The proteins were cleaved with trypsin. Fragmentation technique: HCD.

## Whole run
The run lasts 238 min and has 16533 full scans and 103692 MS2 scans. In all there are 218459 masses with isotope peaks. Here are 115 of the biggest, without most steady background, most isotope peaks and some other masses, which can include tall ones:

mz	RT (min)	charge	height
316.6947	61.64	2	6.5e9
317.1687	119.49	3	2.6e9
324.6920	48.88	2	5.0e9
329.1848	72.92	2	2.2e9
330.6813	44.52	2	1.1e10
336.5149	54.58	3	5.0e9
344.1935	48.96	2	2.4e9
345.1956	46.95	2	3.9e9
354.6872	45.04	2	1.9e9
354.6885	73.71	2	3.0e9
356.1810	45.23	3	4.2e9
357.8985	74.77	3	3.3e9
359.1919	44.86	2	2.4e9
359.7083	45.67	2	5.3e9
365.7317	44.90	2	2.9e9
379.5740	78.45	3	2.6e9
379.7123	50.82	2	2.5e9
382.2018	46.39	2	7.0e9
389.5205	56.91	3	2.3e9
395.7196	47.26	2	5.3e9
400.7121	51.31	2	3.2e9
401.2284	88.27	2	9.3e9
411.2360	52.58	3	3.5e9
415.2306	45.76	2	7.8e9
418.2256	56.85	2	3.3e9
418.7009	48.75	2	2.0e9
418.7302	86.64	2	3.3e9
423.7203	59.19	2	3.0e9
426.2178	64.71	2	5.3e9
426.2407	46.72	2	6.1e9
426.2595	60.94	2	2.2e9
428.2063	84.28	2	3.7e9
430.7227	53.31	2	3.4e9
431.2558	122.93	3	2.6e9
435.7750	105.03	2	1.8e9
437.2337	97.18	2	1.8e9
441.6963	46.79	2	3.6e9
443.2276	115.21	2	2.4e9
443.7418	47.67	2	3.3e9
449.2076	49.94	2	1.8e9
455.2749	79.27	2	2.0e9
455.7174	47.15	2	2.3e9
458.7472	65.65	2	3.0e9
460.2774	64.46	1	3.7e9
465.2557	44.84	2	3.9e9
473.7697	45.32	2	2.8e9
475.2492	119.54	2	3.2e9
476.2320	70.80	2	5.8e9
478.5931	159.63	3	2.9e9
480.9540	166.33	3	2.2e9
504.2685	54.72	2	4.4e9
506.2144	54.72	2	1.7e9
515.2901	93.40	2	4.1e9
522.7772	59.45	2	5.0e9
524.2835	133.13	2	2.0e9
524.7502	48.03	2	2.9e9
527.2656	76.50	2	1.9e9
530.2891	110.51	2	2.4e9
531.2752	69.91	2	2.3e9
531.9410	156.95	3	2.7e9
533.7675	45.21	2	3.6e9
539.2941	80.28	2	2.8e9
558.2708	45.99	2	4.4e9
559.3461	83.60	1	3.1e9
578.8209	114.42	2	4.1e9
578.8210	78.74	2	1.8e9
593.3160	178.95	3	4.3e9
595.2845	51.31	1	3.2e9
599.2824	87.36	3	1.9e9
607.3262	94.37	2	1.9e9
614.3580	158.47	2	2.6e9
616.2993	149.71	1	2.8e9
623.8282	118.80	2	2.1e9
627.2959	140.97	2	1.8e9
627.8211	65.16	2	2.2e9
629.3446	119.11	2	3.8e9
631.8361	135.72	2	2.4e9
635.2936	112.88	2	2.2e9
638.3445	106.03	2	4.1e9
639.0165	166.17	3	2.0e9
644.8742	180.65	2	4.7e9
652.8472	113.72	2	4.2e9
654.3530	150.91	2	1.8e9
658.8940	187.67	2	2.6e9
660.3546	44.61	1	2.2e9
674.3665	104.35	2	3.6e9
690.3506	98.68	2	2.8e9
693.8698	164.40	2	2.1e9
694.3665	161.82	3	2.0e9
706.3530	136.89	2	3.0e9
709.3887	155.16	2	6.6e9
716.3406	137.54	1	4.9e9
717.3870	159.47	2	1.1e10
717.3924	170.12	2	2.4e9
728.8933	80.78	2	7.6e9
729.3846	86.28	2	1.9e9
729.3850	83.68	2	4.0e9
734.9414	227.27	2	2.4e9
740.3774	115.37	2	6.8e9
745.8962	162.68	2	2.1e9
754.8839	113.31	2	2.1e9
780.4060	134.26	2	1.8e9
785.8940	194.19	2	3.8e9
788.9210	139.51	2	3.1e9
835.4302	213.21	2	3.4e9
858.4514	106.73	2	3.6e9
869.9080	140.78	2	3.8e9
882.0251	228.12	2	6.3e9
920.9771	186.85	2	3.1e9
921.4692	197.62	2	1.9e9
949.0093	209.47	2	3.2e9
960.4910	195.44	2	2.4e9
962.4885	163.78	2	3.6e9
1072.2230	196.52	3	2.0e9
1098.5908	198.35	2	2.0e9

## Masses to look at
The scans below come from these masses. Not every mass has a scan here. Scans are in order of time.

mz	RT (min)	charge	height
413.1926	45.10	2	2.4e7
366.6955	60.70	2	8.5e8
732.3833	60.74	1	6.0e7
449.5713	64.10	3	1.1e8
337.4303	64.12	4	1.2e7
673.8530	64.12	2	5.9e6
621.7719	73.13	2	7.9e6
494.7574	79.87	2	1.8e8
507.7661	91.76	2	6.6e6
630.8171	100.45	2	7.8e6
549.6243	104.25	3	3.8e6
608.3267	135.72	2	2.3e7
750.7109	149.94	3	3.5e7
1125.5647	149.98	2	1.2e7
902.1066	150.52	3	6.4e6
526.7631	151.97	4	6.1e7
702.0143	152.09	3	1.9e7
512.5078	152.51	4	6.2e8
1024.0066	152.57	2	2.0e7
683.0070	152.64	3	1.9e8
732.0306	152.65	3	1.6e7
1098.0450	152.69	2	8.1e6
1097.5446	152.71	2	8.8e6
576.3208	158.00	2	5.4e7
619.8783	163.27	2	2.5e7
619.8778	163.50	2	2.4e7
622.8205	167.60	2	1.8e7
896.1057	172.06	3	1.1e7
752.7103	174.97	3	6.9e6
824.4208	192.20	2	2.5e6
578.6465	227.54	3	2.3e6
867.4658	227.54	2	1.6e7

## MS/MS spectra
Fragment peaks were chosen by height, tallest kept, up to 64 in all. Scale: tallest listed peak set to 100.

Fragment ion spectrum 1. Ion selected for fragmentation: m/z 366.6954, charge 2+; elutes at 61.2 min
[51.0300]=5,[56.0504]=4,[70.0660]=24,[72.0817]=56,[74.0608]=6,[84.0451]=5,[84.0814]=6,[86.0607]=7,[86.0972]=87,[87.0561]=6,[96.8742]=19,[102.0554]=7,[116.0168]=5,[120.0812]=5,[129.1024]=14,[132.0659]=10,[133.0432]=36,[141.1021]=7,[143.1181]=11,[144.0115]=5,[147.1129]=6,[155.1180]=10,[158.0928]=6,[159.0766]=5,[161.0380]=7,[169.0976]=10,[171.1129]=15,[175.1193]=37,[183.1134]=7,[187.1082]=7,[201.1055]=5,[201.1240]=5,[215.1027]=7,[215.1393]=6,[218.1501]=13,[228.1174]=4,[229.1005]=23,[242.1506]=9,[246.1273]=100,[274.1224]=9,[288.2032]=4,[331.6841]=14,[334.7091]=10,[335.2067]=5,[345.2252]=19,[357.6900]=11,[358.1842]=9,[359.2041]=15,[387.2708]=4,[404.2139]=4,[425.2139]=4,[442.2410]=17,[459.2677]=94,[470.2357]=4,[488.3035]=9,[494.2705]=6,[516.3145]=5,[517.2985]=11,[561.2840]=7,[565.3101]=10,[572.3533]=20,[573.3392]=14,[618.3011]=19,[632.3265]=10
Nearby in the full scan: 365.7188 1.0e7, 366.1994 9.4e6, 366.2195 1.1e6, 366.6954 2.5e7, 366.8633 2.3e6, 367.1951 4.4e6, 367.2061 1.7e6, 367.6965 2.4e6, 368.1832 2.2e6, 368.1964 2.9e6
Top candidate: LGAMPSR with an M+1 precursor [fairly confident, 85%]
Fragment annotation:
- 70.0660: imm(P)
- 86.0972: imm(L/I)
- 143.1181: a2
- 158.0928: y1-NH3
- 171.1129: b2
- 175.1193: y1
- 242.1506: b3
- 359.2041: y3
- 561.2840: y5
- 618.3011: y6

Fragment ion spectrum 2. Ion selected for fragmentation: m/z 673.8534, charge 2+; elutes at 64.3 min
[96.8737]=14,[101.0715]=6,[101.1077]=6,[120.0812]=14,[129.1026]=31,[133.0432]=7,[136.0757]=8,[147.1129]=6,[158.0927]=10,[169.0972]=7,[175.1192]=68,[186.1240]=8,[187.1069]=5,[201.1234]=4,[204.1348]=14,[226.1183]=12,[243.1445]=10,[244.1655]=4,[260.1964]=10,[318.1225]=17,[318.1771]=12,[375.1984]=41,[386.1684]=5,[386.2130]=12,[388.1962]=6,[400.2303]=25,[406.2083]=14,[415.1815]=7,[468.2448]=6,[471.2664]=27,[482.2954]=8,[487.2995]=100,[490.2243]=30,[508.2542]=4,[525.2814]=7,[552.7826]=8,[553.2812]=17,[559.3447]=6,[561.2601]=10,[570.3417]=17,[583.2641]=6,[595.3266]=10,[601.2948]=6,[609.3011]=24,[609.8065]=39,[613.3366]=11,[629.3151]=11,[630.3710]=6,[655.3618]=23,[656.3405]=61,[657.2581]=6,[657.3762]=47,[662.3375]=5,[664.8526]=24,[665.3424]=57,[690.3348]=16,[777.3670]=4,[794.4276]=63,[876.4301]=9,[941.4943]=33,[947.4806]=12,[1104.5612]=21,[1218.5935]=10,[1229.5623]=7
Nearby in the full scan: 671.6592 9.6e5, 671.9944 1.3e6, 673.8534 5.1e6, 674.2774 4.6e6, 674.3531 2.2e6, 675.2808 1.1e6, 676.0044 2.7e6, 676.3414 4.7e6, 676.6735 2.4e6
Top candidate: KNYFHSVAPQR [confident, 99%]
Fragment annotation:
- 101.0715: imm(Q)
- 101.1077: a1
- 120.0812: imm(F)
- 136.0757: imm(Y)
- 158.0927: y1-NH3
- 169.0972: AP internal
- 175.1192: y1
- 187.1069: SV internal
- 226.1183: b2-NH3
- 243.1445: b2
- 388.1962: b3-H2O
- 400.2303: y3
- 406.2083: b3
- 471.2664: y4
- 525.2814: a4
- 552.7826: y9++
- 553.2812: b4
- 570.3417: y5
- 601.2948: y10-NH3++
- 609.8065: y10++
- 657.3762: y6
- 662.3375: a5
- 664.8526: precursor-H2O++
- 665.3424: precursor-NH3++
- 690.3348: b5
- 777.3670: b6
- 794.4276: y7
- 876.4301: b7
- 941.4943: y8
- 947.4806: b8
- 1104.5612: y9
- 1218.5935: y10

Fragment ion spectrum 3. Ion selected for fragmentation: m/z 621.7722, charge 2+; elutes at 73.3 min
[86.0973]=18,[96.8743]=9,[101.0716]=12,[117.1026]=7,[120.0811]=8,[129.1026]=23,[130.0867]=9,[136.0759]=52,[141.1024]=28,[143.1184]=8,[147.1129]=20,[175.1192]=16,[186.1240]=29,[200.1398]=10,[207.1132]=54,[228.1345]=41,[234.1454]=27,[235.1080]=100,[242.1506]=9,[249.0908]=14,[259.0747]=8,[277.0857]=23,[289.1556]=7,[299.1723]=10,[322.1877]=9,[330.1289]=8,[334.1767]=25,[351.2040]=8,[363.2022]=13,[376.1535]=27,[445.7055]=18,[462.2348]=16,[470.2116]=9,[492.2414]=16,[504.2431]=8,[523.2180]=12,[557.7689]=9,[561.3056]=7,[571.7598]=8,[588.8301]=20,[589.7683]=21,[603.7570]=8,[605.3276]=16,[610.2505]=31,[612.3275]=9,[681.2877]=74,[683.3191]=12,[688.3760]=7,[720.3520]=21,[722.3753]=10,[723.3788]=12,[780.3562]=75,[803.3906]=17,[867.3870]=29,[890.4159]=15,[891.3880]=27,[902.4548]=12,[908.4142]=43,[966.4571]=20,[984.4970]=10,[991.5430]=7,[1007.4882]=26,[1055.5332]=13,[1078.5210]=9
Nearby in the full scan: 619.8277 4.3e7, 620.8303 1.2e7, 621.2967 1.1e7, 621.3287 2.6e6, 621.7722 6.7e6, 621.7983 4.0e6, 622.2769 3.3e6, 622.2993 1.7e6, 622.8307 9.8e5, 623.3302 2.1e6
Top candidate: M[+15.9949]EVM[+15.9949]DLETSR [confident, 99%]
Fragment annotation:
- 86.0973: imm(L/I)
- 175.1192: y1
- 249.0908: a2
- 259.0747: b2-H2O
- 277.0857: b2
- 363.2022: y3
- 376.1535: b3
- 492.2414: y4
- 589.7683: precursor-CH4SO++
- 605.3276: y5
- 720.3520: y6
- 803.3906: y7-CH4SO
- 867.3870: y7
- 902.4548: y8-CH4SO
- 966.4571: y8

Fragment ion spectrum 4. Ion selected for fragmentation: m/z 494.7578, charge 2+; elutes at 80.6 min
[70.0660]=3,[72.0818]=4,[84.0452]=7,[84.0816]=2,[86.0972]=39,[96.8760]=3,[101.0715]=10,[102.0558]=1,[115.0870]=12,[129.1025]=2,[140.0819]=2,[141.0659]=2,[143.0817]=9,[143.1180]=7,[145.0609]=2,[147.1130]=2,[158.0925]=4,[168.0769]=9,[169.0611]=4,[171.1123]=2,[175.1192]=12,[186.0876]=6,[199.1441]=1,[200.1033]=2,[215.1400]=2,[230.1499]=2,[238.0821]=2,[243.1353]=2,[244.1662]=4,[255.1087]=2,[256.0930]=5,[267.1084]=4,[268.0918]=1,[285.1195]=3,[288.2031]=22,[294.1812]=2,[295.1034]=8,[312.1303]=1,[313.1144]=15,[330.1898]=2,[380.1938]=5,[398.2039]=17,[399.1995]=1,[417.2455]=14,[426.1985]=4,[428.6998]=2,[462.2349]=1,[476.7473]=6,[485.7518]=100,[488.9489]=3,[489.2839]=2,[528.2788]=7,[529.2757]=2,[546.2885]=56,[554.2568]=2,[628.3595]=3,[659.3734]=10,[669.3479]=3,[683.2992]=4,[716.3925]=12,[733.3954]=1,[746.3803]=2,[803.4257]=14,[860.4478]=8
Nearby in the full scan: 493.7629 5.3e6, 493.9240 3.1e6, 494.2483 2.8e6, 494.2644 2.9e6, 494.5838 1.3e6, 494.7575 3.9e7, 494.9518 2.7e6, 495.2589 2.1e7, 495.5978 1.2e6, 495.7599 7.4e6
Top candidate: QGSGIEELR [confident, 99%]
Fragment annotation:
- 84.0452: imm(E-H2O)
- 86.0972: imm(L/I)
- 101.0715: a1
- 102.0558: imm(E)
- 143.1180: GI-CO internal
- 145.0609: GS internal
- 158.0925: a2
- 168.0769: b2-H2O
- 169.0611: b2-NH3
- 171.1123: GI internal
- 175.1192: y1
- 186.0876: b2
- 215.1400: IE-CO internal
- 243.1353: IE internal
- 255.1087: b3-H2O
- 256.0930: b3-NH3
- 288.2031: y2
- 312.1303: b4-H2O
- 313.1144: b4-NH3
- 330.1898: y5++
- 417.2455: y3
- 426.1985: b5-NH3
- 485.7518: precursor-H2O++
- 528.2788: y4-H2O
- 546.2885: y4
- 554.2568: b6-H2O
- 659.3734: y5
- 683.2992: b7-H2O
- 716.3925: y6
- 803.4257: y7
- 860.4478: y8

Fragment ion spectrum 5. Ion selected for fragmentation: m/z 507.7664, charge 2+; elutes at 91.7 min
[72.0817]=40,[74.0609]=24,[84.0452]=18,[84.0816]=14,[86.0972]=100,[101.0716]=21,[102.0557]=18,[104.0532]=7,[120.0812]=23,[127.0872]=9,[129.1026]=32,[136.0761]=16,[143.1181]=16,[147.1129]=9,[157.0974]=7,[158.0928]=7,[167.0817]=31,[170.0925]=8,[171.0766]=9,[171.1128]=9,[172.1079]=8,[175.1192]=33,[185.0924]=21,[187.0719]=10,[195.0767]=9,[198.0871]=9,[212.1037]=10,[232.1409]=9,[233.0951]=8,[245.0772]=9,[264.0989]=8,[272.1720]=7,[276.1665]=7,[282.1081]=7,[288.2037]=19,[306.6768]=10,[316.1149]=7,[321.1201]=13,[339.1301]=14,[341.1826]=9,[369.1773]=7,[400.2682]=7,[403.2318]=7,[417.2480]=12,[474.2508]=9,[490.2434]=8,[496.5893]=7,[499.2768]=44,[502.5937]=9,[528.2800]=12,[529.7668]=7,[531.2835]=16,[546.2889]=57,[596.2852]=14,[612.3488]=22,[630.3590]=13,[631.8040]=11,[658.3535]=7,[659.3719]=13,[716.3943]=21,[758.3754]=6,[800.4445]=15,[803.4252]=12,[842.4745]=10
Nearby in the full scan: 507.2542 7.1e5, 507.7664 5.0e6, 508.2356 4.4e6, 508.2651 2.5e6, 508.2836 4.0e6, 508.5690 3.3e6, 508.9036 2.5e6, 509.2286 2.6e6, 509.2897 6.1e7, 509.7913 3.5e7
Compared with scan 4, the neutral mass is about 26.02 Da heavier. Shared peaks include that scan's y1, y2, y3, y4, y5, y6 and y7. Shifted by that mass: that scan's b2 to 212.1037.
Top candidate: [+26.0157]-QGSGIEELR [fairly confident, 85%]
Fragment annotation:
- 84.0452: imm(E-H2O)
- 86.0972: imm(L/I)
- 101.0716: imm(Q)
- 102.0557: imm(E)
- 127.0872: a1
- 158.0928: y1-NH3
- 175.1192: y1
- 195.0767: b2-NH3
- 212.1037: b2
- 282.1081: b3-NH3
- 288.2037: y2
- 339.1301: b4-NH3
- 417.2480: y3
- 528.2800: y4-H2O
- 546.2889: y4
- 659.3719: y5
- 716.3943: y6
- 803.4252: y7

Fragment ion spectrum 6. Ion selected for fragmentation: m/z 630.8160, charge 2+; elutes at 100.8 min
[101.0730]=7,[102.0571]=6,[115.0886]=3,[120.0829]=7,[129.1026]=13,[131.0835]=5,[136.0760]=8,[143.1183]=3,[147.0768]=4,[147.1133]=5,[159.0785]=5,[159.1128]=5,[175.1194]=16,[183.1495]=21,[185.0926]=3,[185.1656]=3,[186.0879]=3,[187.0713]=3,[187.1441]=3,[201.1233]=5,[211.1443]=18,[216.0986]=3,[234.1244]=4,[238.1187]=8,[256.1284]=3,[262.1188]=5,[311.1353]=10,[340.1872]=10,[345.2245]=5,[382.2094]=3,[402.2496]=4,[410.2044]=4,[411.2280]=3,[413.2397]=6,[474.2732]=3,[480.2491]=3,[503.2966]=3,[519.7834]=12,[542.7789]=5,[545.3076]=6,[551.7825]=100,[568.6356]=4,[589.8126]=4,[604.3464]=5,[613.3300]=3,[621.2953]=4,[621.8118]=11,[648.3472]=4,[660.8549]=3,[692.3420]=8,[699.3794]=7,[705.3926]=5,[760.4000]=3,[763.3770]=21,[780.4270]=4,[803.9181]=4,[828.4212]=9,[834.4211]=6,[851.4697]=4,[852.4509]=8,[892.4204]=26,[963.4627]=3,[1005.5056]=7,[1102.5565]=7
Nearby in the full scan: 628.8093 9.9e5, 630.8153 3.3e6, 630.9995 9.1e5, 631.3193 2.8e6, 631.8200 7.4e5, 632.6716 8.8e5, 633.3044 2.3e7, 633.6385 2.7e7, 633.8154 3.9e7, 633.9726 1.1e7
Top candidate: GTPLEAM[+15.9949]AEAVR [confident, 99%]
Fragment annotation:
- 131.0835: a2
- 159.0785: b2
- 175.1194: y1
- 183.1495: PL-CO internal
- 211.1443: PL internal
- 238.1187: b3-H2O
- 256.1284: b3
- 340.1872: PLE internal
- 345.2245: y3
- 411.2280: PLEA internal
- 474.2732: y4
- 480.2491: b5-H2O
- 519.7834: y10-CH4SO++
- 542.7789: y10-H2O++
- 545.3076: y5
- 551.7825: y10++
- 621.8118: precursor-H2O++
- 692.3420: y6
- 699.3794: y7-CH4SO
- 763.3770: y7
- 828.4212: y8-CH4SO
- 892.4204: y8
- 1005.5056: y9
- 1102.5565: y10

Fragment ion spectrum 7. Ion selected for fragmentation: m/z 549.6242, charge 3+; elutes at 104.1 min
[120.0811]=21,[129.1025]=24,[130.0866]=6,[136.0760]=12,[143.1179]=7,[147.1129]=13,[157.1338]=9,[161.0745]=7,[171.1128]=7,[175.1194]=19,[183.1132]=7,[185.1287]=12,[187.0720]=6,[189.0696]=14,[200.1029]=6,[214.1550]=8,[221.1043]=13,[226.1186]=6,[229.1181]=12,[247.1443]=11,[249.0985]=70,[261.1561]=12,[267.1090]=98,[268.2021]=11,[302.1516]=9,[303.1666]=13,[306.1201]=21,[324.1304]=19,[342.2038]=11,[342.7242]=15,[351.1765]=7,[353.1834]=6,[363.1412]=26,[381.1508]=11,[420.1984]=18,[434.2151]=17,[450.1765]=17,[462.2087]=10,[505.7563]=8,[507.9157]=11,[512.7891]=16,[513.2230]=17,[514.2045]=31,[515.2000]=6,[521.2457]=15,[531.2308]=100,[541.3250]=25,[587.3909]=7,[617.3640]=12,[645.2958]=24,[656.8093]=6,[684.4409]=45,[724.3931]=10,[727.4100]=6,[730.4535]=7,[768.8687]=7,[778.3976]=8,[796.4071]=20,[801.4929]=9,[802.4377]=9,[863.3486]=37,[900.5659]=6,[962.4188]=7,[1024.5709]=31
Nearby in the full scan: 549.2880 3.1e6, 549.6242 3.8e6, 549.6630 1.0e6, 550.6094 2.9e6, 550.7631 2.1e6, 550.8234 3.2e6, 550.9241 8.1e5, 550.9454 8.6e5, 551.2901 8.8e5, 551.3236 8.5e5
Top candidate: RDSASGSSDVPTVLVR with an M+1 precursor [leaning, 80%]
Fragment annotation:
- 175.1194: y1
- 342.7242: y6++
- 587.3909: y5
- 684.4409: y6
- 863.3486: b9
- 962.4188: b10

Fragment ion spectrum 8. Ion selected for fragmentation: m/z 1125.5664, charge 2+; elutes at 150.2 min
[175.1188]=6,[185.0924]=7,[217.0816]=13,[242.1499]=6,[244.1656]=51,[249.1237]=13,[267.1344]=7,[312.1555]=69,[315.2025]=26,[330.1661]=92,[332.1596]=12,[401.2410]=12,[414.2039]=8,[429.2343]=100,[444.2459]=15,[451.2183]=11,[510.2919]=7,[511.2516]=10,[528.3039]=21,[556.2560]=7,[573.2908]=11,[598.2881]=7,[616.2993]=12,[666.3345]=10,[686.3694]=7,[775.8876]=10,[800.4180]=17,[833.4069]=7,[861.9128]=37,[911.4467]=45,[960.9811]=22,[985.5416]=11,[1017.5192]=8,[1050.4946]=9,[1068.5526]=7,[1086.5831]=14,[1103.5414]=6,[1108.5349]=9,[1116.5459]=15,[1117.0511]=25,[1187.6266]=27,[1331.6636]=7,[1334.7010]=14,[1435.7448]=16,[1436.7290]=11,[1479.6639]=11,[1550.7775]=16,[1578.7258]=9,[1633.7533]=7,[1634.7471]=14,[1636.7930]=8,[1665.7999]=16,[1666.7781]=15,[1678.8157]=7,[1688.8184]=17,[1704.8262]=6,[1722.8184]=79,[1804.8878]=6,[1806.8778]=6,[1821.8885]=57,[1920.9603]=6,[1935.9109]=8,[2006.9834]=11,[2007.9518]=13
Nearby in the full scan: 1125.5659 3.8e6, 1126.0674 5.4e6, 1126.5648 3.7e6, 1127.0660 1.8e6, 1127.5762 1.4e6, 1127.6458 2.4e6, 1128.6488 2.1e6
Top candidate: DTLVVGDDTFTTK[+57.0215]NLEEAPK [fairly confident, 90%]
Fragment annotation:
- 217.0816: b2
- 244.1656: y2
- 249.1237: TF internal
- 312.1555: b3-H2O
- 315.2025: y3
- 330.1661: b3
- 401.2410: a4
- 429.2343: b4
- 444.2459: y4
- 451.2183: TFTT internal
- 510.2919: b5-H2O
- 528.3039: b5
- 556.2560: y5-NH3
- 573.2908: y5
- 686.3694: y6
- 775.8876: y13++
- 800.4180: y7
- 833.4069: y14++
- 861.9128: y15++
- 911.4467: y16++
- 960.9811: y17++
- 985.5416: y8
- 1017.5192: y18++
- 1086.5831: y9
- 1116.5459: precursor-H2O++
- 1117.0511: precursor-NH3++
- 1187.6266: y10
- 1334.7010: y11
- 1435.7448: y12
- 1550.7775: y13
- 1665.7999: y14
- 1704.8262: y15-H2O
- 1722.8184: y15
- 1806.8778: b16
- 1821.8885: y16
- 1920.9603: y17
- 1935.9109: b17

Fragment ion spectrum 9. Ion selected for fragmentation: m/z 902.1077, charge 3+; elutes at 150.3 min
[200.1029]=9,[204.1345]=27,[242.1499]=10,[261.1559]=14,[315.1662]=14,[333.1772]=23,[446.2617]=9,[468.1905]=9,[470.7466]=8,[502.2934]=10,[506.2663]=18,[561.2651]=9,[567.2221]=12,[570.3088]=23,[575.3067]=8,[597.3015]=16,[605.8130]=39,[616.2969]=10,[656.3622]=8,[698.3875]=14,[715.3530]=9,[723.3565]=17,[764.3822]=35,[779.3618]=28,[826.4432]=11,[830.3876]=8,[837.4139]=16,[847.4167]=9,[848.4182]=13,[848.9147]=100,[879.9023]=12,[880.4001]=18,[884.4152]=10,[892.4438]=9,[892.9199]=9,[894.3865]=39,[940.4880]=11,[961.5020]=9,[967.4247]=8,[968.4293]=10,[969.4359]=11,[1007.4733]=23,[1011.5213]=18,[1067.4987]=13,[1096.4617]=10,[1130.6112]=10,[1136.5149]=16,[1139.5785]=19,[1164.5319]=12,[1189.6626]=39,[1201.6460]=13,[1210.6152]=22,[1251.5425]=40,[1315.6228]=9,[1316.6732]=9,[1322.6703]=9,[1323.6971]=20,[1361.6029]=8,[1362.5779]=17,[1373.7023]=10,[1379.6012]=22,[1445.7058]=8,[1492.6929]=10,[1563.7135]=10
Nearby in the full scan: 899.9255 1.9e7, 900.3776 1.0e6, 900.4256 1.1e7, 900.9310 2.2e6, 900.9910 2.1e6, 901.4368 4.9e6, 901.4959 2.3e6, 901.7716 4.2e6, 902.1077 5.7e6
Top candidate: KAQEIQQNAQALQDELDGM[+15.9949]EIEGK with an M+2 precursor [confident, 99%]
Fragment annotation:
- 200.1029: AQ internal
- 204.1345: y2
- 242.1499: IQ internal
- 315.1662: y3-H2O
- 333.1772: y3
- 446.2617: y4
- 470.7466: b8++
- 506.2663: b9++
- 575.3067: y5
- 597.3015: b11-NH3++
- 605.8130: b11++
- 698.3875: b6
- 779.3618: y7
- 826.4432: b7
- 830.3876: y8-CH4SO
- 848.4182: b15++
- 848.9147: b15++ 13C
- 894.3865: y8
- 940.4880: b8
- 1007.4733: y9
- 1011.5213: b9
- 1136.5149: y10
- 1139.5785: b10
- 1210.6152: b11
- 1251.5425: y11
- 1323.6971: b12
- 1361.6029: y12-H2O
- 1362.5779: y12-NH3
- 1379.6012: y12
- 1492.6929: y13
- 1563.7135: y14

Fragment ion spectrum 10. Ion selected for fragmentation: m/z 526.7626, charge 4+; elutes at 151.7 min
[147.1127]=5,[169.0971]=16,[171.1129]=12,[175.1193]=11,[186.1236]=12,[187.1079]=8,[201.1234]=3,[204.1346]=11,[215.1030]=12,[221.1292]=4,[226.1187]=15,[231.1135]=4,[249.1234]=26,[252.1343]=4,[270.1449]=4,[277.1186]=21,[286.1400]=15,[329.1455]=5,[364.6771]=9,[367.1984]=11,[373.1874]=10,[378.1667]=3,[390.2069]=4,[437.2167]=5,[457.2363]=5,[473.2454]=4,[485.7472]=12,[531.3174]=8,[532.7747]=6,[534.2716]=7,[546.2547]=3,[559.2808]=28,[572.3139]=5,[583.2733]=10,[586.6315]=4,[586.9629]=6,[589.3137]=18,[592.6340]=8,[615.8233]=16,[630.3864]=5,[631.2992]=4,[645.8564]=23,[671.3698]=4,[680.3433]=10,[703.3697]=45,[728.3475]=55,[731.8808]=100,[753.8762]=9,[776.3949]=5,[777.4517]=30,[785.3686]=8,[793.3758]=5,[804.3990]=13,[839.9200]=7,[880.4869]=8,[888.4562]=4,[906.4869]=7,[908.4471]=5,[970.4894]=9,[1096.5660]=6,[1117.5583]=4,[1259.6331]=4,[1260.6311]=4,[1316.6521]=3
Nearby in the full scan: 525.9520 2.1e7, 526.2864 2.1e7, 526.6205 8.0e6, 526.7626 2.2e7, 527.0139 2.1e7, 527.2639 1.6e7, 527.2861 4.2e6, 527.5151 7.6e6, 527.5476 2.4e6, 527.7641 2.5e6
Top candidate: VDNPATFELFGK[+57.0215]PGHFDR [fairly confident, 90%]
Fragment annotation:
- 175.1193: y1
- 187.1079: a2
- 215.1030: b2
- 252.1343: PAT-H2O internal
- 270.1449: PAT internal
- 329.1455: b3
- 364.6771: y6++
- 373.1874: y9+++
- 378.1667: TFE internal
- 437.2167: y3
- 457.2363: y7++
- 485.7472: y8++
- 546.2547: PATFE internal
- 559.2808: y9++
- 592.6340: y15+++
- 615.8233: y10++
- 631.2992: y5
- 680.3433: y11++
- 728.3475: y6
- 753.8762: y12++
- 804.3990: y13++
- 839.9200: y14++
- 888.4562: y15++
- 970.4894: y8
- 1117.5583: y9

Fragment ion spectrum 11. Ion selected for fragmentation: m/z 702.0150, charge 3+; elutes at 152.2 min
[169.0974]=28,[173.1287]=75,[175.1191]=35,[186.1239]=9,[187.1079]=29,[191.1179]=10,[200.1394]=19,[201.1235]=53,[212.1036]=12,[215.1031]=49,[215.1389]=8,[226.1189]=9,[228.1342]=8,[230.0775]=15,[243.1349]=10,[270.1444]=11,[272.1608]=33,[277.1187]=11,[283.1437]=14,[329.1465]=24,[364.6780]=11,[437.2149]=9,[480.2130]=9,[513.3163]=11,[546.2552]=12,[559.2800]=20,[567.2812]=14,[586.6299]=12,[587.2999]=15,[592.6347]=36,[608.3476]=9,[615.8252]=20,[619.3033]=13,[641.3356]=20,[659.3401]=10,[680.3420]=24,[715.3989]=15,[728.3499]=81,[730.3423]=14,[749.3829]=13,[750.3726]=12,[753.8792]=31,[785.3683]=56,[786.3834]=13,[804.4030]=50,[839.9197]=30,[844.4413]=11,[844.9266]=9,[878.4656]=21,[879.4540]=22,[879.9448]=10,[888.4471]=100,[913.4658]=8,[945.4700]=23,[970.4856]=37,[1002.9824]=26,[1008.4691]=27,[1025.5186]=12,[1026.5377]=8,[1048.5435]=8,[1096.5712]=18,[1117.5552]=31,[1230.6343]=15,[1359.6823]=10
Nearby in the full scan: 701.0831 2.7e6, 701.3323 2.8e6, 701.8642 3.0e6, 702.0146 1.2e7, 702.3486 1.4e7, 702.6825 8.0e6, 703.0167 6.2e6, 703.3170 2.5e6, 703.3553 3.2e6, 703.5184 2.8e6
The same neutral mass as scan 10, at another charge. Shared peaks include that scan's y9++, y10++, y11++, y12++, y13++, y14++, y15++ and y15+++.
Top candidate: VDNPATFELFGK[+57.0215]PGHFDR [leaning, 80%]; alternatively VDNPATFELFGKPGH[+57.0215]FDR [doubtful, 5%]
Fragment annotation for the first candidate:
- 169.0974: PA internal
- 175.1191: y1
- 187.1079: a2
- 212.1036: NP internal
- 215.1031: b2
- 215.1389: EL-CO internal
- 230.0775: DN internal
- 243.1349: EL internal
- 270.1444: PAT internal
- 277.1187: FE internal
- 329.1465: b3
- 364.6780: y6++
- 437.2149: y3
- 480.2130: b5-NH3
- 546.2552: PATFE internal
- 559.2800: y9++
- 592.6347: y15+++
- 615.8252: y10++
- 659.3401: PATFEL internal
- 680.3420: y11++
- 728.3499: y6
- 753.8792: y12++
- 804.4030: y13++
- 839.9197: y14++
- 888.4471: y15++
- 913.4658: y7
- 945.4700: y16++
- 970.4856: y8
- 1002.9824: y17++
- 1117.5552: y9
- 1230.6343: y10
- 1359.6823: y11

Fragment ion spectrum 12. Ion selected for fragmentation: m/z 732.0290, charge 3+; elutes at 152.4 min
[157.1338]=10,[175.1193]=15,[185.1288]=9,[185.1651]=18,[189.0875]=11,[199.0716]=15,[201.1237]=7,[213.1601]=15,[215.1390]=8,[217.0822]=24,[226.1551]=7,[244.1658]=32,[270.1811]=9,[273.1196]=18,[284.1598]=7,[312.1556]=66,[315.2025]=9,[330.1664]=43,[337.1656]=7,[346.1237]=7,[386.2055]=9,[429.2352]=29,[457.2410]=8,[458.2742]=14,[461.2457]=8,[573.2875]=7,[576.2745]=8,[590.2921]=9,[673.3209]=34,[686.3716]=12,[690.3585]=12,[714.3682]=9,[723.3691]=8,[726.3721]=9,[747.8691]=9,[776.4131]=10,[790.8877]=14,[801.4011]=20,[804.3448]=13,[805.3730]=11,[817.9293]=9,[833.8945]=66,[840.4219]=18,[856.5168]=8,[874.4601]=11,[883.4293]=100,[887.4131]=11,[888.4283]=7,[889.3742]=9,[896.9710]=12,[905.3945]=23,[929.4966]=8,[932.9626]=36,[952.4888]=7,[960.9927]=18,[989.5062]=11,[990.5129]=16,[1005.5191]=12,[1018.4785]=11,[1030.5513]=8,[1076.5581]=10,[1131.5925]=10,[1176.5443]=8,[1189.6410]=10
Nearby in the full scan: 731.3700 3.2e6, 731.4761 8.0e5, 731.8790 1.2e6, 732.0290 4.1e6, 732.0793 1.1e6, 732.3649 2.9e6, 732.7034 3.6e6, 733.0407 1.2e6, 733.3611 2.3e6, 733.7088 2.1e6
Compared with scan 8, the neutral mass is about 56.05 Da lighter. Shared peaks include scan 8's b2, b3, b4, y2, y3, y5 and y6. Shifted by that mass, divided by the ion's charge: scan 8's y8 to 929.4966, y9 to 1030.5513, y10 to 1131.5925, y13++ to 747.8691, y15++ to 833.8945.
Top candidate: DTLVVGDDTFTTKN[+0.9840]LEEAPK [confident, 99%]
Fragment annotation:
- 185.1651: LV-CO internal
- 189.0875: a2
- 199.0716: b2-H2O
- 213.1601: LV internal
- 215.1390: TL internal
- 217.0822: b2
- 226.1551: y2-H2O
- 244.1658: y2
- 312.1556: b3-H2O
- 315.2025: y3
- 330.1664: b3
- 429.2352: b4
- 573.2875: y5
- 686.3716: y6
- 690.3585: y12++
- 747.8691: y13++
- 801.4011: y7
- 833.8945: y15++
- 883.4293: y16++
- 929.4966: y8
- 932.9626: y17++
- 989.5062: y18++
- 1030.5513: y9
- 1131.5925: y10

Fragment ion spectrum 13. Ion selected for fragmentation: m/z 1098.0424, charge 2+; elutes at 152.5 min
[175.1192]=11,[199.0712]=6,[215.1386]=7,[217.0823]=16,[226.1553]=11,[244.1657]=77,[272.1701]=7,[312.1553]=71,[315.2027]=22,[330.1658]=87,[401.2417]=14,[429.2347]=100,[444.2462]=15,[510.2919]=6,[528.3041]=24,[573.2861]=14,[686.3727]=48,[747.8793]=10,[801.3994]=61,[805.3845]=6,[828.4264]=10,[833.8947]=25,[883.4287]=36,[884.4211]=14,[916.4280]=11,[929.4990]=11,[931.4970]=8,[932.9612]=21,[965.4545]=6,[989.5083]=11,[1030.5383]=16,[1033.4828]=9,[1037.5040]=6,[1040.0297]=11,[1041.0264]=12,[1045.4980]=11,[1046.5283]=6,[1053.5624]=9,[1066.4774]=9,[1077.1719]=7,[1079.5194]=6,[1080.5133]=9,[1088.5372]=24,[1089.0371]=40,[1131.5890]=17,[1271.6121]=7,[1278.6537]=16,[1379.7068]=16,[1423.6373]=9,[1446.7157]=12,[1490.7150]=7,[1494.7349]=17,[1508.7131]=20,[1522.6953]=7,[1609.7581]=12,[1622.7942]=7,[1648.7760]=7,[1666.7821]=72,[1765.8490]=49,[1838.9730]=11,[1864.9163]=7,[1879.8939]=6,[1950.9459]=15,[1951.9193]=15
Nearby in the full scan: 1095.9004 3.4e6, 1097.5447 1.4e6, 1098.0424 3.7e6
Top candidate: DTLVVGDDTFTTKN[+0.9840]LEEAPK with an M+1 precursor [fairly confident, 90%]
Fragment annotation:
- 199.0712: b2-H2O
- 215.1386: TL internal
- 217.0823: b2
- 226.1553: y2-H2O
- 244.1657: y2
- 312.1553: b3-H2O
- 315.2027: y3
- 330.1658: b3
- 401.2417: a4
- 429.2347: b4
- 444.2462: y4
- 510.2919: b5-H2O
- 528.3041: b5
- 573.2861: y5
- 686.3727: y6
- 801.3994: y7
- 805.3845: y14++
- 833.8947: y15++
- 883.4287: y16++
- 916.4280: b9
- 929.4990: y8
- 932.9612: y17++
- 989.5083: y18++
- 1030.5383: y9
- 1040.0297: y19++
- 1088.5372: precursor-H2O++
- 1089.0371: precursor-NH3++
- 1131.5890: y10
- 1278.6537: y11
- 1379.7068: y12
- 1490.7150: b14-H2O
- 1494.7349: y13
- 1508.7131: b14
- 1609.7581: y14
- 1648.7760: y15-H2O
- 1666.7821: y15
- 1765.8490: y16
- 1864.9163: y17
- 1879.8939: b17

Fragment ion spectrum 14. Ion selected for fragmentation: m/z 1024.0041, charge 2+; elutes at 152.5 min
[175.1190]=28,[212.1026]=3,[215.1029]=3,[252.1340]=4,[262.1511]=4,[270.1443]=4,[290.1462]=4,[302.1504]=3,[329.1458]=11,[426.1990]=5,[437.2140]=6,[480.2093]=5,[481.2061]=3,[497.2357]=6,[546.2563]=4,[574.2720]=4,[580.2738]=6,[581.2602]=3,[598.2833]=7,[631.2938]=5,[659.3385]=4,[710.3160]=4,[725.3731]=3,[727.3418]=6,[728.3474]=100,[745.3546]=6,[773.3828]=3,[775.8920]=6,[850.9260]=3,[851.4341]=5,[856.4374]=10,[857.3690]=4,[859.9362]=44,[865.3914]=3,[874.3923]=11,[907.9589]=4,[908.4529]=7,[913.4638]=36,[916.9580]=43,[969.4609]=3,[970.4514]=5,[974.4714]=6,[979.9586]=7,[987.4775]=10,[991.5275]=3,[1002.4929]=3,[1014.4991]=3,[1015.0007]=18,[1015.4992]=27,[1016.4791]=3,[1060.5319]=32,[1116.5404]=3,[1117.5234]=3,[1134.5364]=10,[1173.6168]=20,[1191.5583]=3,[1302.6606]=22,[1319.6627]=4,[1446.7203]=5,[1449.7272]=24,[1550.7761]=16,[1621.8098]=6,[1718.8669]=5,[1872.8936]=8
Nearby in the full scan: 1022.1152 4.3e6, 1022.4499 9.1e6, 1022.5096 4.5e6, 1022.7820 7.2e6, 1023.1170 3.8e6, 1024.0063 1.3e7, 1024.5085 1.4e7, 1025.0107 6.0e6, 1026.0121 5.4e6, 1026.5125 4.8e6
Compared with scan 10, the neutral mass is about 57.03 Da lighter. The peaks in common include that scan's b2, b3, y1, y3, y5 and y6. Moved by the same mass, divided by the ion's charge: that scan's y8 to 913.4638, y9 to 1060.5319, y12++ to 725.3731, y13++ to 775.8920, y15++ to 859.9362.
Top candidate: VDNPATFELFGKPGHFDR [confident, 99%]
Fragment annotation:
- 175.1190: y1
- 212.1026: NP internal
- 215.1029: b2
- 252.1340: PAT-H2O internal
- 270.1443: PAT internal
- 290.1462: y2
- 329.1458: b3
- 426.1990: b4
- 437.2140: y3
- 480.2093: b5-NH3
- 497.2357: b5
- 546.2563: PATFE internal
- 574.2720: y4
- 580.2738: b6-H2O
- 581.2602: b6-NH3
- 598.2833: b6
- 631.2938: y5
- 659.3385: PATFEL internal
- 725.3731: y12++
- 727.3418: b7-H2O
- 728.3474: y6
- 745.3546: b7
- 775.8920: y13++
- 850.9260: y15-H2O++
- 851.4341: y15-H2O++ 13C
- 856.4374: y7
- 857.3690: b8-NH3
- 859.9362: y15++
- 874.3923: b8
- 907.9589: y16-H2O++
- 908.4529: y16-NH3++
- 913.4638: y8
- 916.9580: y16++
- 969.4609: b9-H2O
- 970.4514: b9-NH3
- 974.4714: y17++
- 987.4775: b9
- 1015.0007: precursor-H2O++
- 1015.4992: precursor-NH3++
- 1060.5319: y9
- 1116.5404: b10-H2O
- 1117.5234: b10-NH3
- 1173.6168: y10
- 1191.5583: b11
- 1302.6606: y11
- 1319.6627: b12
- 1449.7272: y12
- 1550.7761: y13
- 1621.8098: y14
- 1718.8669: y15
- 1872.8936: b17

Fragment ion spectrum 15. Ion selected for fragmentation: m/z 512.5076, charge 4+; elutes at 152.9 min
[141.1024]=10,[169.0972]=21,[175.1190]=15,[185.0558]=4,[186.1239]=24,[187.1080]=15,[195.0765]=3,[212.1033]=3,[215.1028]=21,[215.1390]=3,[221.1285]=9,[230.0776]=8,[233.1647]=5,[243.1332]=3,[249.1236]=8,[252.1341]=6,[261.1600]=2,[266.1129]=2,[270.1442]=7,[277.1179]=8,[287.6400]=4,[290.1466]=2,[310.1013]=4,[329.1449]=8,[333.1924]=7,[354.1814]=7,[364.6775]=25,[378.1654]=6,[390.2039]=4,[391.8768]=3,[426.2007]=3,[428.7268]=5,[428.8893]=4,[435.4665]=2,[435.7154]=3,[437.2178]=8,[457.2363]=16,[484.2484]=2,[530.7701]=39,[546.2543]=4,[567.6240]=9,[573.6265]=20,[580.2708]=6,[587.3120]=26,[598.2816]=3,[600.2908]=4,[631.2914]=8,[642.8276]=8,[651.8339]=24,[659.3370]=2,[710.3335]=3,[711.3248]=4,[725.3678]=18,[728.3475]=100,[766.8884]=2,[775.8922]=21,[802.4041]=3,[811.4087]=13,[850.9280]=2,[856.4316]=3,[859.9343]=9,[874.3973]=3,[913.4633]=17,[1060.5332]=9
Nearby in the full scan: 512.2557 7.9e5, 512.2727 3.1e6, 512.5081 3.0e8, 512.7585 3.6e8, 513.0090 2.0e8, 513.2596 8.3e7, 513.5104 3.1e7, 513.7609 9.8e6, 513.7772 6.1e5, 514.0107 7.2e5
Same neutral mass as scan 14, in a different charge state and at about the same time. The peaks in common include that scan's y3, y5, y6, y8, y9, y12++, y13++ and y15++.
Top candidate: VDNPATFELFGKPGHFDR [confident, 99%]
Fragment annotation:
- 141.1024: PA-CO internal
- 169.0972: PA internal
- 175.1190: y1
- 186.1239: GK internal
- 187.1080: a2
- 212.1033: NP internal
- 215.1028: b2
- 215.1390: EL-CO internal
- 221.1285: TF-CO internal
- 230.0776: DN internal
- 233.1647: LF-CO internal
- 243.1332: EL internal
- 249.1236: TF internal
- 252.1341: PAT-H2O internal
- 261.1600: LF internal
- 270.1442: PAT internal
- 277.1179: FE internal
- 287.6400: y4++
- 290.1466: y2
- 329.1449: b3
- 333.1924: FGK internal
- 354.1814: y9+++
- 364.6775: y6++
- 378.1654: TFE internal
- 390.2039: FEL internal
- 391.8768: y10+++
- 426.2007: b4
- 428.7268: y7++
- 437.2178: y3
- 457.2363: y8++
- 530.7701: y9++
- 546.2543: PATFE internal
- 573.6265: y15+++
- 580.2708: b6-H2O
- 587.3120: y10++
- 598.2816: b6
- 631.2914: y5
- 642.8276: y11-H2O++
- 651.8339: y11++
- 659.3370: PATFEL internal
- 710.3335: y6-H2O
- 711.3248: y6-NH3
- 725.3678: y12++
- 728.3475: y6
- 766.8884: y13-H2O++
- 775.8922: y13++
- 802.4041: y14-H2O++
- 811.4087: y14++
- 850.9280: y15-H2O++
- 859.9343: y15++
- 874.3973: b8
- 913.4633: y8
- 1060.5332: y9

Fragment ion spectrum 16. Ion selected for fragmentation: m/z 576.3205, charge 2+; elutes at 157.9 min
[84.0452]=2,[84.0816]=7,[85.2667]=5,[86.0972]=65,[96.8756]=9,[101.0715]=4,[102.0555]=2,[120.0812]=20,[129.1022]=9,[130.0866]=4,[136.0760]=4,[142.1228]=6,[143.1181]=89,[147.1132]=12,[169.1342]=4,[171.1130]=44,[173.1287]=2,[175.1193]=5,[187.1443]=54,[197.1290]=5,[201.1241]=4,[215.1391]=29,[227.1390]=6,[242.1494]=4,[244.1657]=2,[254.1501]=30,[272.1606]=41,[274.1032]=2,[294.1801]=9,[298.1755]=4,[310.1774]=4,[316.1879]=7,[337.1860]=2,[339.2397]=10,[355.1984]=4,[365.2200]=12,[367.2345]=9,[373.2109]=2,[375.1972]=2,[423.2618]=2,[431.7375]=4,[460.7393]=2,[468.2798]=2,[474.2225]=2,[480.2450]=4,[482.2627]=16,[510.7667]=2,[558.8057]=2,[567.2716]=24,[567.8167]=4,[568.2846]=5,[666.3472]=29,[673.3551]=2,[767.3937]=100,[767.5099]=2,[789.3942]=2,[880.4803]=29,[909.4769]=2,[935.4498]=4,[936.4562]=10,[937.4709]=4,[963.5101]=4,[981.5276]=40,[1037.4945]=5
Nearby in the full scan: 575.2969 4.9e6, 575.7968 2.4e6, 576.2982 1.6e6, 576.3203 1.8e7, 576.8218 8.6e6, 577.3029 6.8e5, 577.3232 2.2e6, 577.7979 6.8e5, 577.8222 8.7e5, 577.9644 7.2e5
Top candidate: GITLTVSDAFK [confident, 99%]
Fragment annotation:
- 84.0816: imm(K-NH3)
- 86.0972: imm(L/I)
- 120.0812: imm(F)
- 129.1022: y1-H2O
- 130.0866: y1-NH3
- 143.1181: a2
- 147.1132: y1
- 171.1130: b2
- 173.1287: TV-CO internal
- 187.1443: IT-CO internal
- 197.1290: IT-H2O internal
- 201.1241: TV internal
- 215.1391: IT internal
- 244.1657: a3
- 254.1501: b3-H2O
- 272.1606: b3
- 274.1032: SDA internal
- 294.1801: y2
- 298.1755: TLT-H2O internal
- 316.1879: TLT internal
- 365.2200: y3
- 367.2345: b4-H2O
- 375.1972: y7-H2O++
- 431.7375: y8-H2O++
- 468.2798: b5-H2O
- 480.2450: y4
- 482.2627: y9-H2O++
- 567.2716: y5
- 666.3472: y6
- 767.3937: y7
- 880.4803: y8
- 963.5101: y9-H2O
- 981.5276: y9

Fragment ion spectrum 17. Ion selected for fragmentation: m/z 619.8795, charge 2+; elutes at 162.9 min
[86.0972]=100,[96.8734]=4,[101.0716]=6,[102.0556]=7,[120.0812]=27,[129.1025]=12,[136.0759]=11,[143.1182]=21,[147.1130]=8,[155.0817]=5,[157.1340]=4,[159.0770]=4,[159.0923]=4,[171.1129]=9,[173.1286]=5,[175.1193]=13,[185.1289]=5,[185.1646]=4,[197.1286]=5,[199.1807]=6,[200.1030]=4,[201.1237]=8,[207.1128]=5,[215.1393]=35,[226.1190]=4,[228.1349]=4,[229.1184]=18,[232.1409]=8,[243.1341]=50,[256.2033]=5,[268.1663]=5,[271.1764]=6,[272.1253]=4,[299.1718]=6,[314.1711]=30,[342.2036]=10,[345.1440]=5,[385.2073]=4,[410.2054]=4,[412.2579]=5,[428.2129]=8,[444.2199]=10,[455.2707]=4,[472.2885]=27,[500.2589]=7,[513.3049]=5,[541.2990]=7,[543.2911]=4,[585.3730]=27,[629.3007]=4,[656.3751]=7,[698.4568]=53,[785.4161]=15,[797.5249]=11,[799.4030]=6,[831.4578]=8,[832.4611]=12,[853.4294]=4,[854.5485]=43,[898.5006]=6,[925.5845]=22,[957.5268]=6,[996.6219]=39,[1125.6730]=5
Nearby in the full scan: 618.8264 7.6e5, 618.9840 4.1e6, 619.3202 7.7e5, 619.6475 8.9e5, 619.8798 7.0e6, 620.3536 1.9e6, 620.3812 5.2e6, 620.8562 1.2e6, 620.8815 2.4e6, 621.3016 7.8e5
Top candidate: IEAAGVILPLSR [confident, 99%]
Fragment annotation:
- 86.0972: imm(L/I)
- 102.0556: imm(E)
- 173.1286: LS-CO internal
- 175.1193: y1
- 200.1030: AAG internal
- 201.1237: LS internal
- 215.1393: a2
- 228.1349: AGV internal
- 243.1341: b2
- 272.1253: EAA internal
- 299.1718: AAGV internal
- 314.1711: b3
- 385.2073: b4
- 472.2885: y4
- 513.3049: a6
- 541.2990: b6
- 585.3730: y5
- 698.4568: y6
- 797.5249: y7
- 854.5485: y8
- 925.5845: y9
- 996.6219: y10
- 1125.6730: y11

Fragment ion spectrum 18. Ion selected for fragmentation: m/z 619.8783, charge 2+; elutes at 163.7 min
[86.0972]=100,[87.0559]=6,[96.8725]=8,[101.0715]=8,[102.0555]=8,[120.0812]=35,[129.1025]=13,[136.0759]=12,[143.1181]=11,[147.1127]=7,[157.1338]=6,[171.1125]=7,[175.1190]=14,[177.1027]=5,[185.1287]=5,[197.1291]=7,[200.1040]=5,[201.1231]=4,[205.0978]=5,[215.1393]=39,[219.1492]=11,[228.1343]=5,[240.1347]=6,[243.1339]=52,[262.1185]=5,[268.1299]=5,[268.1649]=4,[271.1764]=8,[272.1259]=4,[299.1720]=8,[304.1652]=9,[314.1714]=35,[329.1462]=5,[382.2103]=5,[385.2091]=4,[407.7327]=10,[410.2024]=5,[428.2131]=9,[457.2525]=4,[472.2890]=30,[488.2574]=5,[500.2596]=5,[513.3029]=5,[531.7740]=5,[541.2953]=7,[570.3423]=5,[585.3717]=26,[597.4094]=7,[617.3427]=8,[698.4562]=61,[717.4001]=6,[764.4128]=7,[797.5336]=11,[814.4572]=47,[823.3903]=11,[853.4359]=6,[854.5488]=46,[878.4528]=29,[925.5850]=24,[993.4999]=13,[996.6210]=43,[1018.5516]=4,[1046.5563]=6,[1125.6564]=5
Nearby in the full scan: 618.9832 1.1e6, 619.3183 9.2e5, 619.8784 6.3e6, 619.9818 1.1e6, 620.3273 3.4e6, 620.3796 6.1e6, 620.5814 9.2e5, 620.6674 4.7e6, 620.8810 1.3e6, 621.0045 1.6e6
Same precursor as scan 17. Recurring here: scan 17's y1, y4, y5, y6, y8, y9, y10 and y11.
Top candidate: IEAAGVILPLSR [confident, 99%]
Fragment annotation:
- 86.0972: imm(L/I)
- 102.0555: imm(E)
- 175.1190: y1
- 200.1040: AAG internal
- 201.1231: LS internal
- 215.1393: a2
- 228.1343: AGV internal
- 243.1339: b2
- 272.1259: EAA internal
- 299.1720: AAGV internal
- 314.1714: b3
- 329.1462: EAAG internal
- 385.2091: b4
- 472.2890: y4
- 513.3029: a6
- 541.2953: b6
- 585.3717: y5
- 698.4562: y6
- 854.5488: y8
- 925.5850: y9
- 996.6210: y10
- 1125.6564: y11

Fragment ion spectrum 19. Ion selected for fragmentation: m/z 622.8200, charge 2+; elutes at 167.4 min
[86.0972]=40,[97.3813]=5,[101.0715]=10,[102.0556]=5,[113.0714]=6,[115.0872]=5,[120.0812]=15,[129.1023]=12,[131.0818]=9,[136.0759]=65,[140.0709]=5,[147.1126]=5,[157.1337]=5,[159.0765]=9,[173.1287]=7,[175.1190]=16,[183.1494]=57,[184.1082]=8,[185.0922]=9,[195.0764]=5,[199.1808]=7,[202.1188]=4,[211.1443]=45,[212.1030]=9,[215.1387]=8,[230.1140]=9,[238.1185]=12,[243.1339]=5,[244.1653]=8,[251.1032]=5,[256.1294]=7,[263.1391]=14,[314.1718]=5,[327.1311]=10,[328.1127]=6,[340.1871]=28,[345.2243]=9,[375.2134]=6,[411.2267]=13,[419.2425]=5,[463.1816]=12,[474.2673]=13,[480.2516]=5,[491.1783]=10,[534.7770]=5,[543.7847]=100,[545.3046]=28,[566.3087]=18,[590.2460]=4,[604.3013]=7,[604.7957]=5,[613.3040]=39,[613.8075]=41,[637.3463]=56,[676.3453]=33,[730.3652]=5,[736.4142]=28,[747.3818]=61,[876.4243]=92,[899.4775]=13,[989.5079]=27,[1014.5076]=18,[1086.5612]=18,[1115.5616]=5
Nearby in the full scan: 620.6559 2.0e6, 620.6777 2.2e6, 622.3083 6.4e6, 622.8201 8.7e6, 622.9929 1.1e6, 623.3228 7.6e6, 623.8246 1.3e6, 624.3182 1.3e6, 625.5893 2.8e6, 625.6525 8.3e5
Relative to scan 6, this peptide measures about 15.99 Da lighter. The peaks in common include scan 6's b2, b3, y1, y3, y4 and y5. Shifted by that mass: that scan's y6 to 676.3453, y7 to 747.3818, y8 to 876.4243, y9 to 989.5079, y10 to 1086.5612.
Top candidate: GTPLEAMAEAVR [confident, 99%]
Fragment annotation:
- 86.0972: imm(L/I)
- 102.0556: imm(E)
- 131.0818: a2
- 159.0765: b2
- 175.1190: y1
- 183.1494: PL-CO internal
- 211.1443: PL internal
- 215.1387: LE-CO internal
- 238.1185: b3-H2O
- 243.1339: LE internal
- 256.1294: b3
- 314.1718: LEA internal
- 340.1871: PLE internal
- 345.2243: y3
- 411.2267: PLEA internal
- 474.2673: y4
- 534.7770: y10-H2O++
- 543.7847: y10++
- 545.3046: y5
- 613.3040: PLEAMA internal
- 613.8075: precursor-H2O++
- 676.3453: y6
- 747.3818: y7
- 876.4243: y8
- 989.5079: y9
- 1086.5612: y10

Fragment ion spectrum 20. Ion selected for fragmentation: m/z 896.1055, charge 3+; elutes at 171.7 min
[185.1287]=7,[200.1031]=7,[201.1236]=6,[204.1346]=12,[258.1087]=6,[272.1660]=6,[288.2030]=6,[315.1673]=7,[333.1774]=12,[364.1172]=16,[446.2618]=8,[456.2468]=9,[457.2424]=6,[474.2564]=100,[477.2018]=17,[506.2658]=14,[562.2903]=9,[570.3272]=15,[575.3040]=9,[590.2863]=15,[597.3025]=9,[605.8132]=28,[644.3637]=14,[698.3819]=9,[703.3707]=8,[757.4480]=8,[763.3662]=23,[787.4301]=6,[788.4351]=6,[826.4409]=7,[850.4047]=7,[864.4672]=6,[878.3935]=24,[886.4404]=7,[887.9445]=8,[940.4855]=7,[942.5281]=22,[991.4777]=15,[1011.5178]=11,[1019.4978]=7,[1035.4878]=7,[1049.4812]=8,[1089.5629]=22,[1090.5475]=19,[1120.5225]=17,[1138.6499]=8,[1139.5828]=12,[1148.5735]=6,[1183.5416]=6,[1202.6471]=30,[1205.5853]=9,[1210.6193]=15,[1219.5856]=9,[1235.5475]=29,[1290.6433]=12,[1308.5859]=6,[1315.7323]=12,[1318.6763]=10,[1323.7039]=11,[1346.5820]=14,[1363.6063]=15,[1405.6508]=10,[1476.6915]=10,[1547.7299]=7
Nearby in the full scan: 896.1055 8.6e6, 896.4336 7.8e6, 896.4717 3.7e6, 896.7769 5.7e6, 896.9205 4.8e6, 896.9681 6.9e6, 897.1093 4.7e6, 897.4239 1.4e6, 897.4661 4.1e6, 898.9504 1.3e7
Top candidate: KAQEIQQNAQALQDELDGMEIEGK [confident, 99%]
Fragment annotation:
- 185.1287: AL internal
- 200.1031: AQ internal
- 204.1346: y2
- 258.1087: QE internal
- 315.1673: y3-H2O
- 333.1774: y3
- 446.2618: y4
- 457.2424: b4
- 506.2658: b9++
- 570.3272: b5
- 575.3040: y5
- 597.3025: b11-NH3++
- 605.8132: b11++
- 698.3819: b6
- 763.3662: y7
- 826.4409: b7
- 878.3935: y8
- 940.4855: b8
- 991.4777: y9
- 1011.5178: b9
- 1120.5225: y10
- 1139.5828: b10
- 1210.6193: b11
- 1235.5475: y11
- 1323.7039: b12
- 1346.5820: y12-NH3
- 1363.6063: y12
- 1476.6915: y13
- 1547.7299: y14

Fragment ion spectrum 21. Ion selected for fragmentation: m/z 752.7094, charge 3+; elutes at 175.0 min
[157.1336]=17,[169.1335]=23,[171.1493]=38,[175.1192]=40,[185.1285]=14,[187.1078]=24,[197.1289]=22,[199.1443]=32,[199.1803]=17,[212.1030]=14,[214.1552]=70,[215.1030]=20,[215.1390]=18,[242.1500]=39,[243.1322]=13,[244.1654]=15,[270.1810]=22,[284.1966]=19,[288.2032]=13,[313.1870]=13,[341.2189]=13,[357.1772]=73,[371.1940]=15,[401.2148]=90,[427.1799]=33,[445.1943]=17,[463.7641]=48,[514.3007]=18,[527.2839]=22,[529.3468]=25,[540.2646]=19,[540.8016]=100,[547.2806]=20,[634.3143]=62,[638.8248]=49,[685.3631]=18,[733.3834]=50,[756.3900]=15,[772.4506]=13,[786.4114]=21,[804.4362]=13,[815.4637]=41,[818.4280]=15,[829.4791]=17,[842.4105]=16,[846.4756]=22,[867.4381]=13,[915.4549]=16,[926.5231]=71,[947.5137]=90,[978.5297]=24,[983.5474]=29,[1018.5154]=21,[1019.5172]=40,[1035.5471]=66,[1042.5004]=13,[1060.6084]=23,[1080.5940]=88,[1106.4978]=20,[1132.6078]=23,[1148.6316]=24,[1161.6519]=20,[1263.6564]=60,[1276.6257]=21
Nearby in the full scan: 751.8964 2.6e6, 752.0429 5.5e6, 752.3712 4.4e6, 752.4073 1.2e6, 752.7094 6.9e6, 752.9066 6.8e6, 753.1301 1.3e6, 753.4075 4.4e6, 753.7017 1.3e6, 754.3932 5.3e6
Top candidate: VVAAATDGAC[+57.0215]SGNPGPGGWGALLR with an M+2 precursor [confident, 98%]
Fragment annotation:
- 171.1493: a2
- 175.1192: y1
- 199.1443: b2
- 212.1030: GPG internal
- 242.1500: VAA internal
- 270.1810: b3
- 288.2032: y2
- 313.1870: VAAA internal
- 341.2189: b4
- 463.7641: y9++
- 529.3468: y5
- 540.8016: y11++
- 756.3900: b9
- 772.4506: y7
- 926.5231: y9
- 983.5474: y10
- 1080.5940: y11

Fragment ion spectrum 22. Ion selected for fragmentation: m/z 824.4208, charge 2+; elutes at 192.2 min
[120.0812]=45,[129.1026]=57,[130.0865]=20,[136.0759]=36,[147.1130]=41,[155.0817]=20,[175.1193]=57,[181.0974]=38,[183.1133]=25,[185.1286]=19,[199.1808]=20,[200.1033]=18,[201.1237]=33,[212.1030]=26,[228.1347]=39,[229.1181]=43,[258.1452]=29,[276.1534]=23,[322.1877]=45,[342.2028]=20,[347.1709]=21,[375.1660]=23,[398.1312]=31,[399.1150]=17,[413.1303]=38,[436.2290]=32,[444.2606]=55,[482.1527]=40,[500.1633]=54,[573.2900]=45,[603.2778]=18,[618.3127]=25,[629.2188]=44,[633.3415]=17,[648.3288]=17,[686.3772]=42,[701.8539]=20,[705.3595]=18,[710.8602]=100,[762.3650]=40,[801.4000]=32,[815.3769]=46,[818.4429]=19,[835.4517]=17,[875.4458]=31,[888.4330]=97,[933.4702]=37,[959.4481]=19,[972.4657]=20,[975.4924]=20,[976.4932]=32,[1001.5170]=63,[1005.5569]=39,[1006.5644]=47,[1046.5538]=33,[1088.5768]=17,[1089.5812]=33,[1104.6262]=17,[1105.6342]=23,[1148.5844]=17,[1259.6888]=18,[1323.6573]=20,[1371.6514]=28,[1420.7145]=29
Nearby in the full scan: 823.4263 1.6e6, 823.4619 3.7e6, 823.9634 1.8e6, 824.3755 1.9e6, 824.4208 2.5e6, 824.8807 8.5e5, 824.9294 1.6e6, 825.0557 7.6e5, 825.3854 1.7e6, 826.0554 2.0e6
Top candidate: LNPGGYLDIENW[+15.9949]LK [leaning, 70%]
Fragment annotation:
- 129.1026: y1-H2O
- 130.0865: y1-NH3
- 136.0759: imm(Y)
- 147.1130: y1
- 212.1030: PGG internal
- 228.1347: b2
- 342.2028: LDI internal
- 375.1660: PGGY internal
- 444.2606: y3-H2O
- 603.2778: PGGYLD internal
- 701.8539: y12-H2O++
- 705.3595: y5
- 710.8602: y12++
- 818.4429: y6
- 933.4702: y7
- 1046.5538: y8
- 1323.6573: y11
- 1420.7145: y12

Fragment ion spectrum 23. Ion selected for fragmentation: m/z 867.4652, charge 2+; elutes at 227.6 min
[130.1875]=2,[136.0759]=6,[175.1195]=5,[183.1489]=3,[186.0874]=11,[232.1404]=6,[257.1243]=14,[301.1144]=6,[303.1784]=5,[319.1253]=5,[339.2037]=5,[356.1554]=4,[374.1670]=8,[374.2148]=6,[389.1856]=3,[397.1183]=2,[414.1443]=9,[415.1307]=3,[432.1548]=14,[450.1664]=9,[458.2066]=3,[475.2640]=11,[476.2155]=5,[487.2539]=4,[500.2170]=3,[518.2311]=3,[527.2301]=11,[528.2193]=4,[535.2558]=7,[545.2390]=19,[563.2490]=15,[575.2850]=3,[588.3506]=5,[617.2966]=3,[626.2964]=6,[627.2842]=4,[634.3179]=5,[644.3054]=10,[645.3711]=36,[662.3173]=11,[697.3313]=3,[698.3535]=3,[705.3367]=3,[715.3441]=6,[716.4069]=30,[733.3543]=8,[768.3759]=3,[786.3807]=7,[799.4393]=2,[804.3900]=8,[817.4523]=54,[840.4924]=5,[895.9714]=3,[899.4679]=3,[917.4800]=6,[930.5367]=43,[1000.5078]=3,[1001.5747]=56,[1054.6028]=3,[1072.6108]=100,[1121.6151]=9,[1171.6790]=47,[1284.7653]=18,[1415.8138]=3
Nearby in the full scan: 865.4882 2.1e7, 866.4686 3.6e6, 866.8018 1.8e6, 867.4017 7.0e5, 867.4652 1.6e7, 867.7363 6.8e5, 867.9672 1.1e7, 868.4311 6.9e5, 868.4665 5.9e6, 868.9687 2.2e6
Top candidate: SSGSMLVAALTAGLTAAGR [confident, 99%]
Fragment annotation:
- 175.1195: y1
- 232.1404: y2
- 301.1144: b4-H2O
- 303.1784: y3
- 319.1253: b4
- 374.2148: y4
- 389.1856: GSML internal
- 432.1548: b5-H2O
- 450.1664: b5
- 475.2640: y5
- 535.2558: a6
- 545.2390: b6-H2O
- 563.2490: b6
- 588.3506: y6
- 644.3054: b7-H2O
- 645.3711: y7
- 662.3173: b7
- 715.3441: b8-H2O
- 716.4069: y8
- 733.3543: b8
- 786.3807: b9-H2O
- 799.4393: y9-H2O
- 804.3900: b9
- 817.4523: y9
- 899.4679: b10-H2O
- 917.4800: b10
- 930.5367: y10
- 1000.5078: b11-H2O
- 1001.5747: y11
- 1054.6028: y12-H2O
- 1072.6108: y12
- 1171.6790: y13
- 1284.7653: y14
- 1415.8138: y15

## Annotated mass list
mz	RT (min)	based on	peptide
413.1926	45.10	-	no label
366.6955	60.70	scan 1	LGAMPSR with an M+1 precursor
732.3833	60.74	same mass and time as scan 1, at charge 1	LGAMPSR with an M+1 precursor
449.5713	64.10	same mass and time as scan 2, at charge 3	KNYFHSVAPQR
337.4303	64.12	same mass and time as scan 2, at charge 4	KNYFHSVAPQR
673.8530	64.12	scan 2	KNYFHSVAPQR
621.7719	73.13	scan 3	M[+15.9949]EVM[+15.9949]DLETSR
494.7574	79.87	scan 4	QGSGIEELR
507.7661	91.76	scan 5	[+26.0157]-QGSGIEELR
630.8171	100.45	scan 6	GTPLEAM[+15.9949]AEAVR
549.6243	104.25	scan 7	RDSASGSSDVPTVLVR with an M+1 precursor (uncertain)
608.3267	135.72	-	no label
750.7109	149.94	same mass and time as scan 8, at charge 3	DTLVVGDDTFTTK[+57.0215]NLEEAPK
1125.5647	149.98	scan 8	DTLVVGDDTFTTK[+57.0215]NLEEAPK
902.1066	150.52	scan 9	KAQEIQQNAQALQDELDGM[+15.9949]EIEGK with an M+2 precursor
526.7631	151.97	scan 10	VDNPATFELFGK[+57.0215]PGHFDR
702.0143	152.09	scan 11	VDNPATFELFGK[+57.0215]PGHFDR (site uncertain)
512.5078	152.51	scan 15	VDNPATFELFGKPGHFDR
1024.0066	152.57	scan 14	VDNPATFELFGKPGHFDR
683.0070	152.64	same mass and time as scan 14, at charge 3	VDNPATFELFGKPGHFDR
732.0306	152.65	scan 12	DTLVVGDDTFTTKN[+0.9840]LEEAPK
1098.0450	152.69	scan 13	DTLVVGDDTFTTKN[+0.9840]LEEAPK with an M+1 precursor
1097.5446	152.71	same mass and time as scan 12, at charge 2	DTLVVGDDTFTTKN[+0.9840]LEEAPK
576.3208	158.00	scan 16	GITLTVSDAFK
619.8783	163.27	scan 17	IEAAGVILPLSR
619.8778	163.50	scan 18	IEAAGVILPLSR
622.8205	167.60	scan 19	GTPLEAMAEAVR
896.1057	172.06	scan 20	KAQEIQQNAQALQDELDGMEIEGK
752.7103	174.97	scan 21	VVAAATDGAC[+57.0215]SGNPGPGGWGALLR with an M+2 precursor
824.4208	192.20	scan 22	LNPGGYLDIENW[+15.9949]LK (uncertain)
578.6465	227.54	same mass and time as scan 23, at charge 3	SSGSMLVAALTAGLTAAGR
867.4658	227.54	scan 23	SSGSMLVAALTAGLTAAGR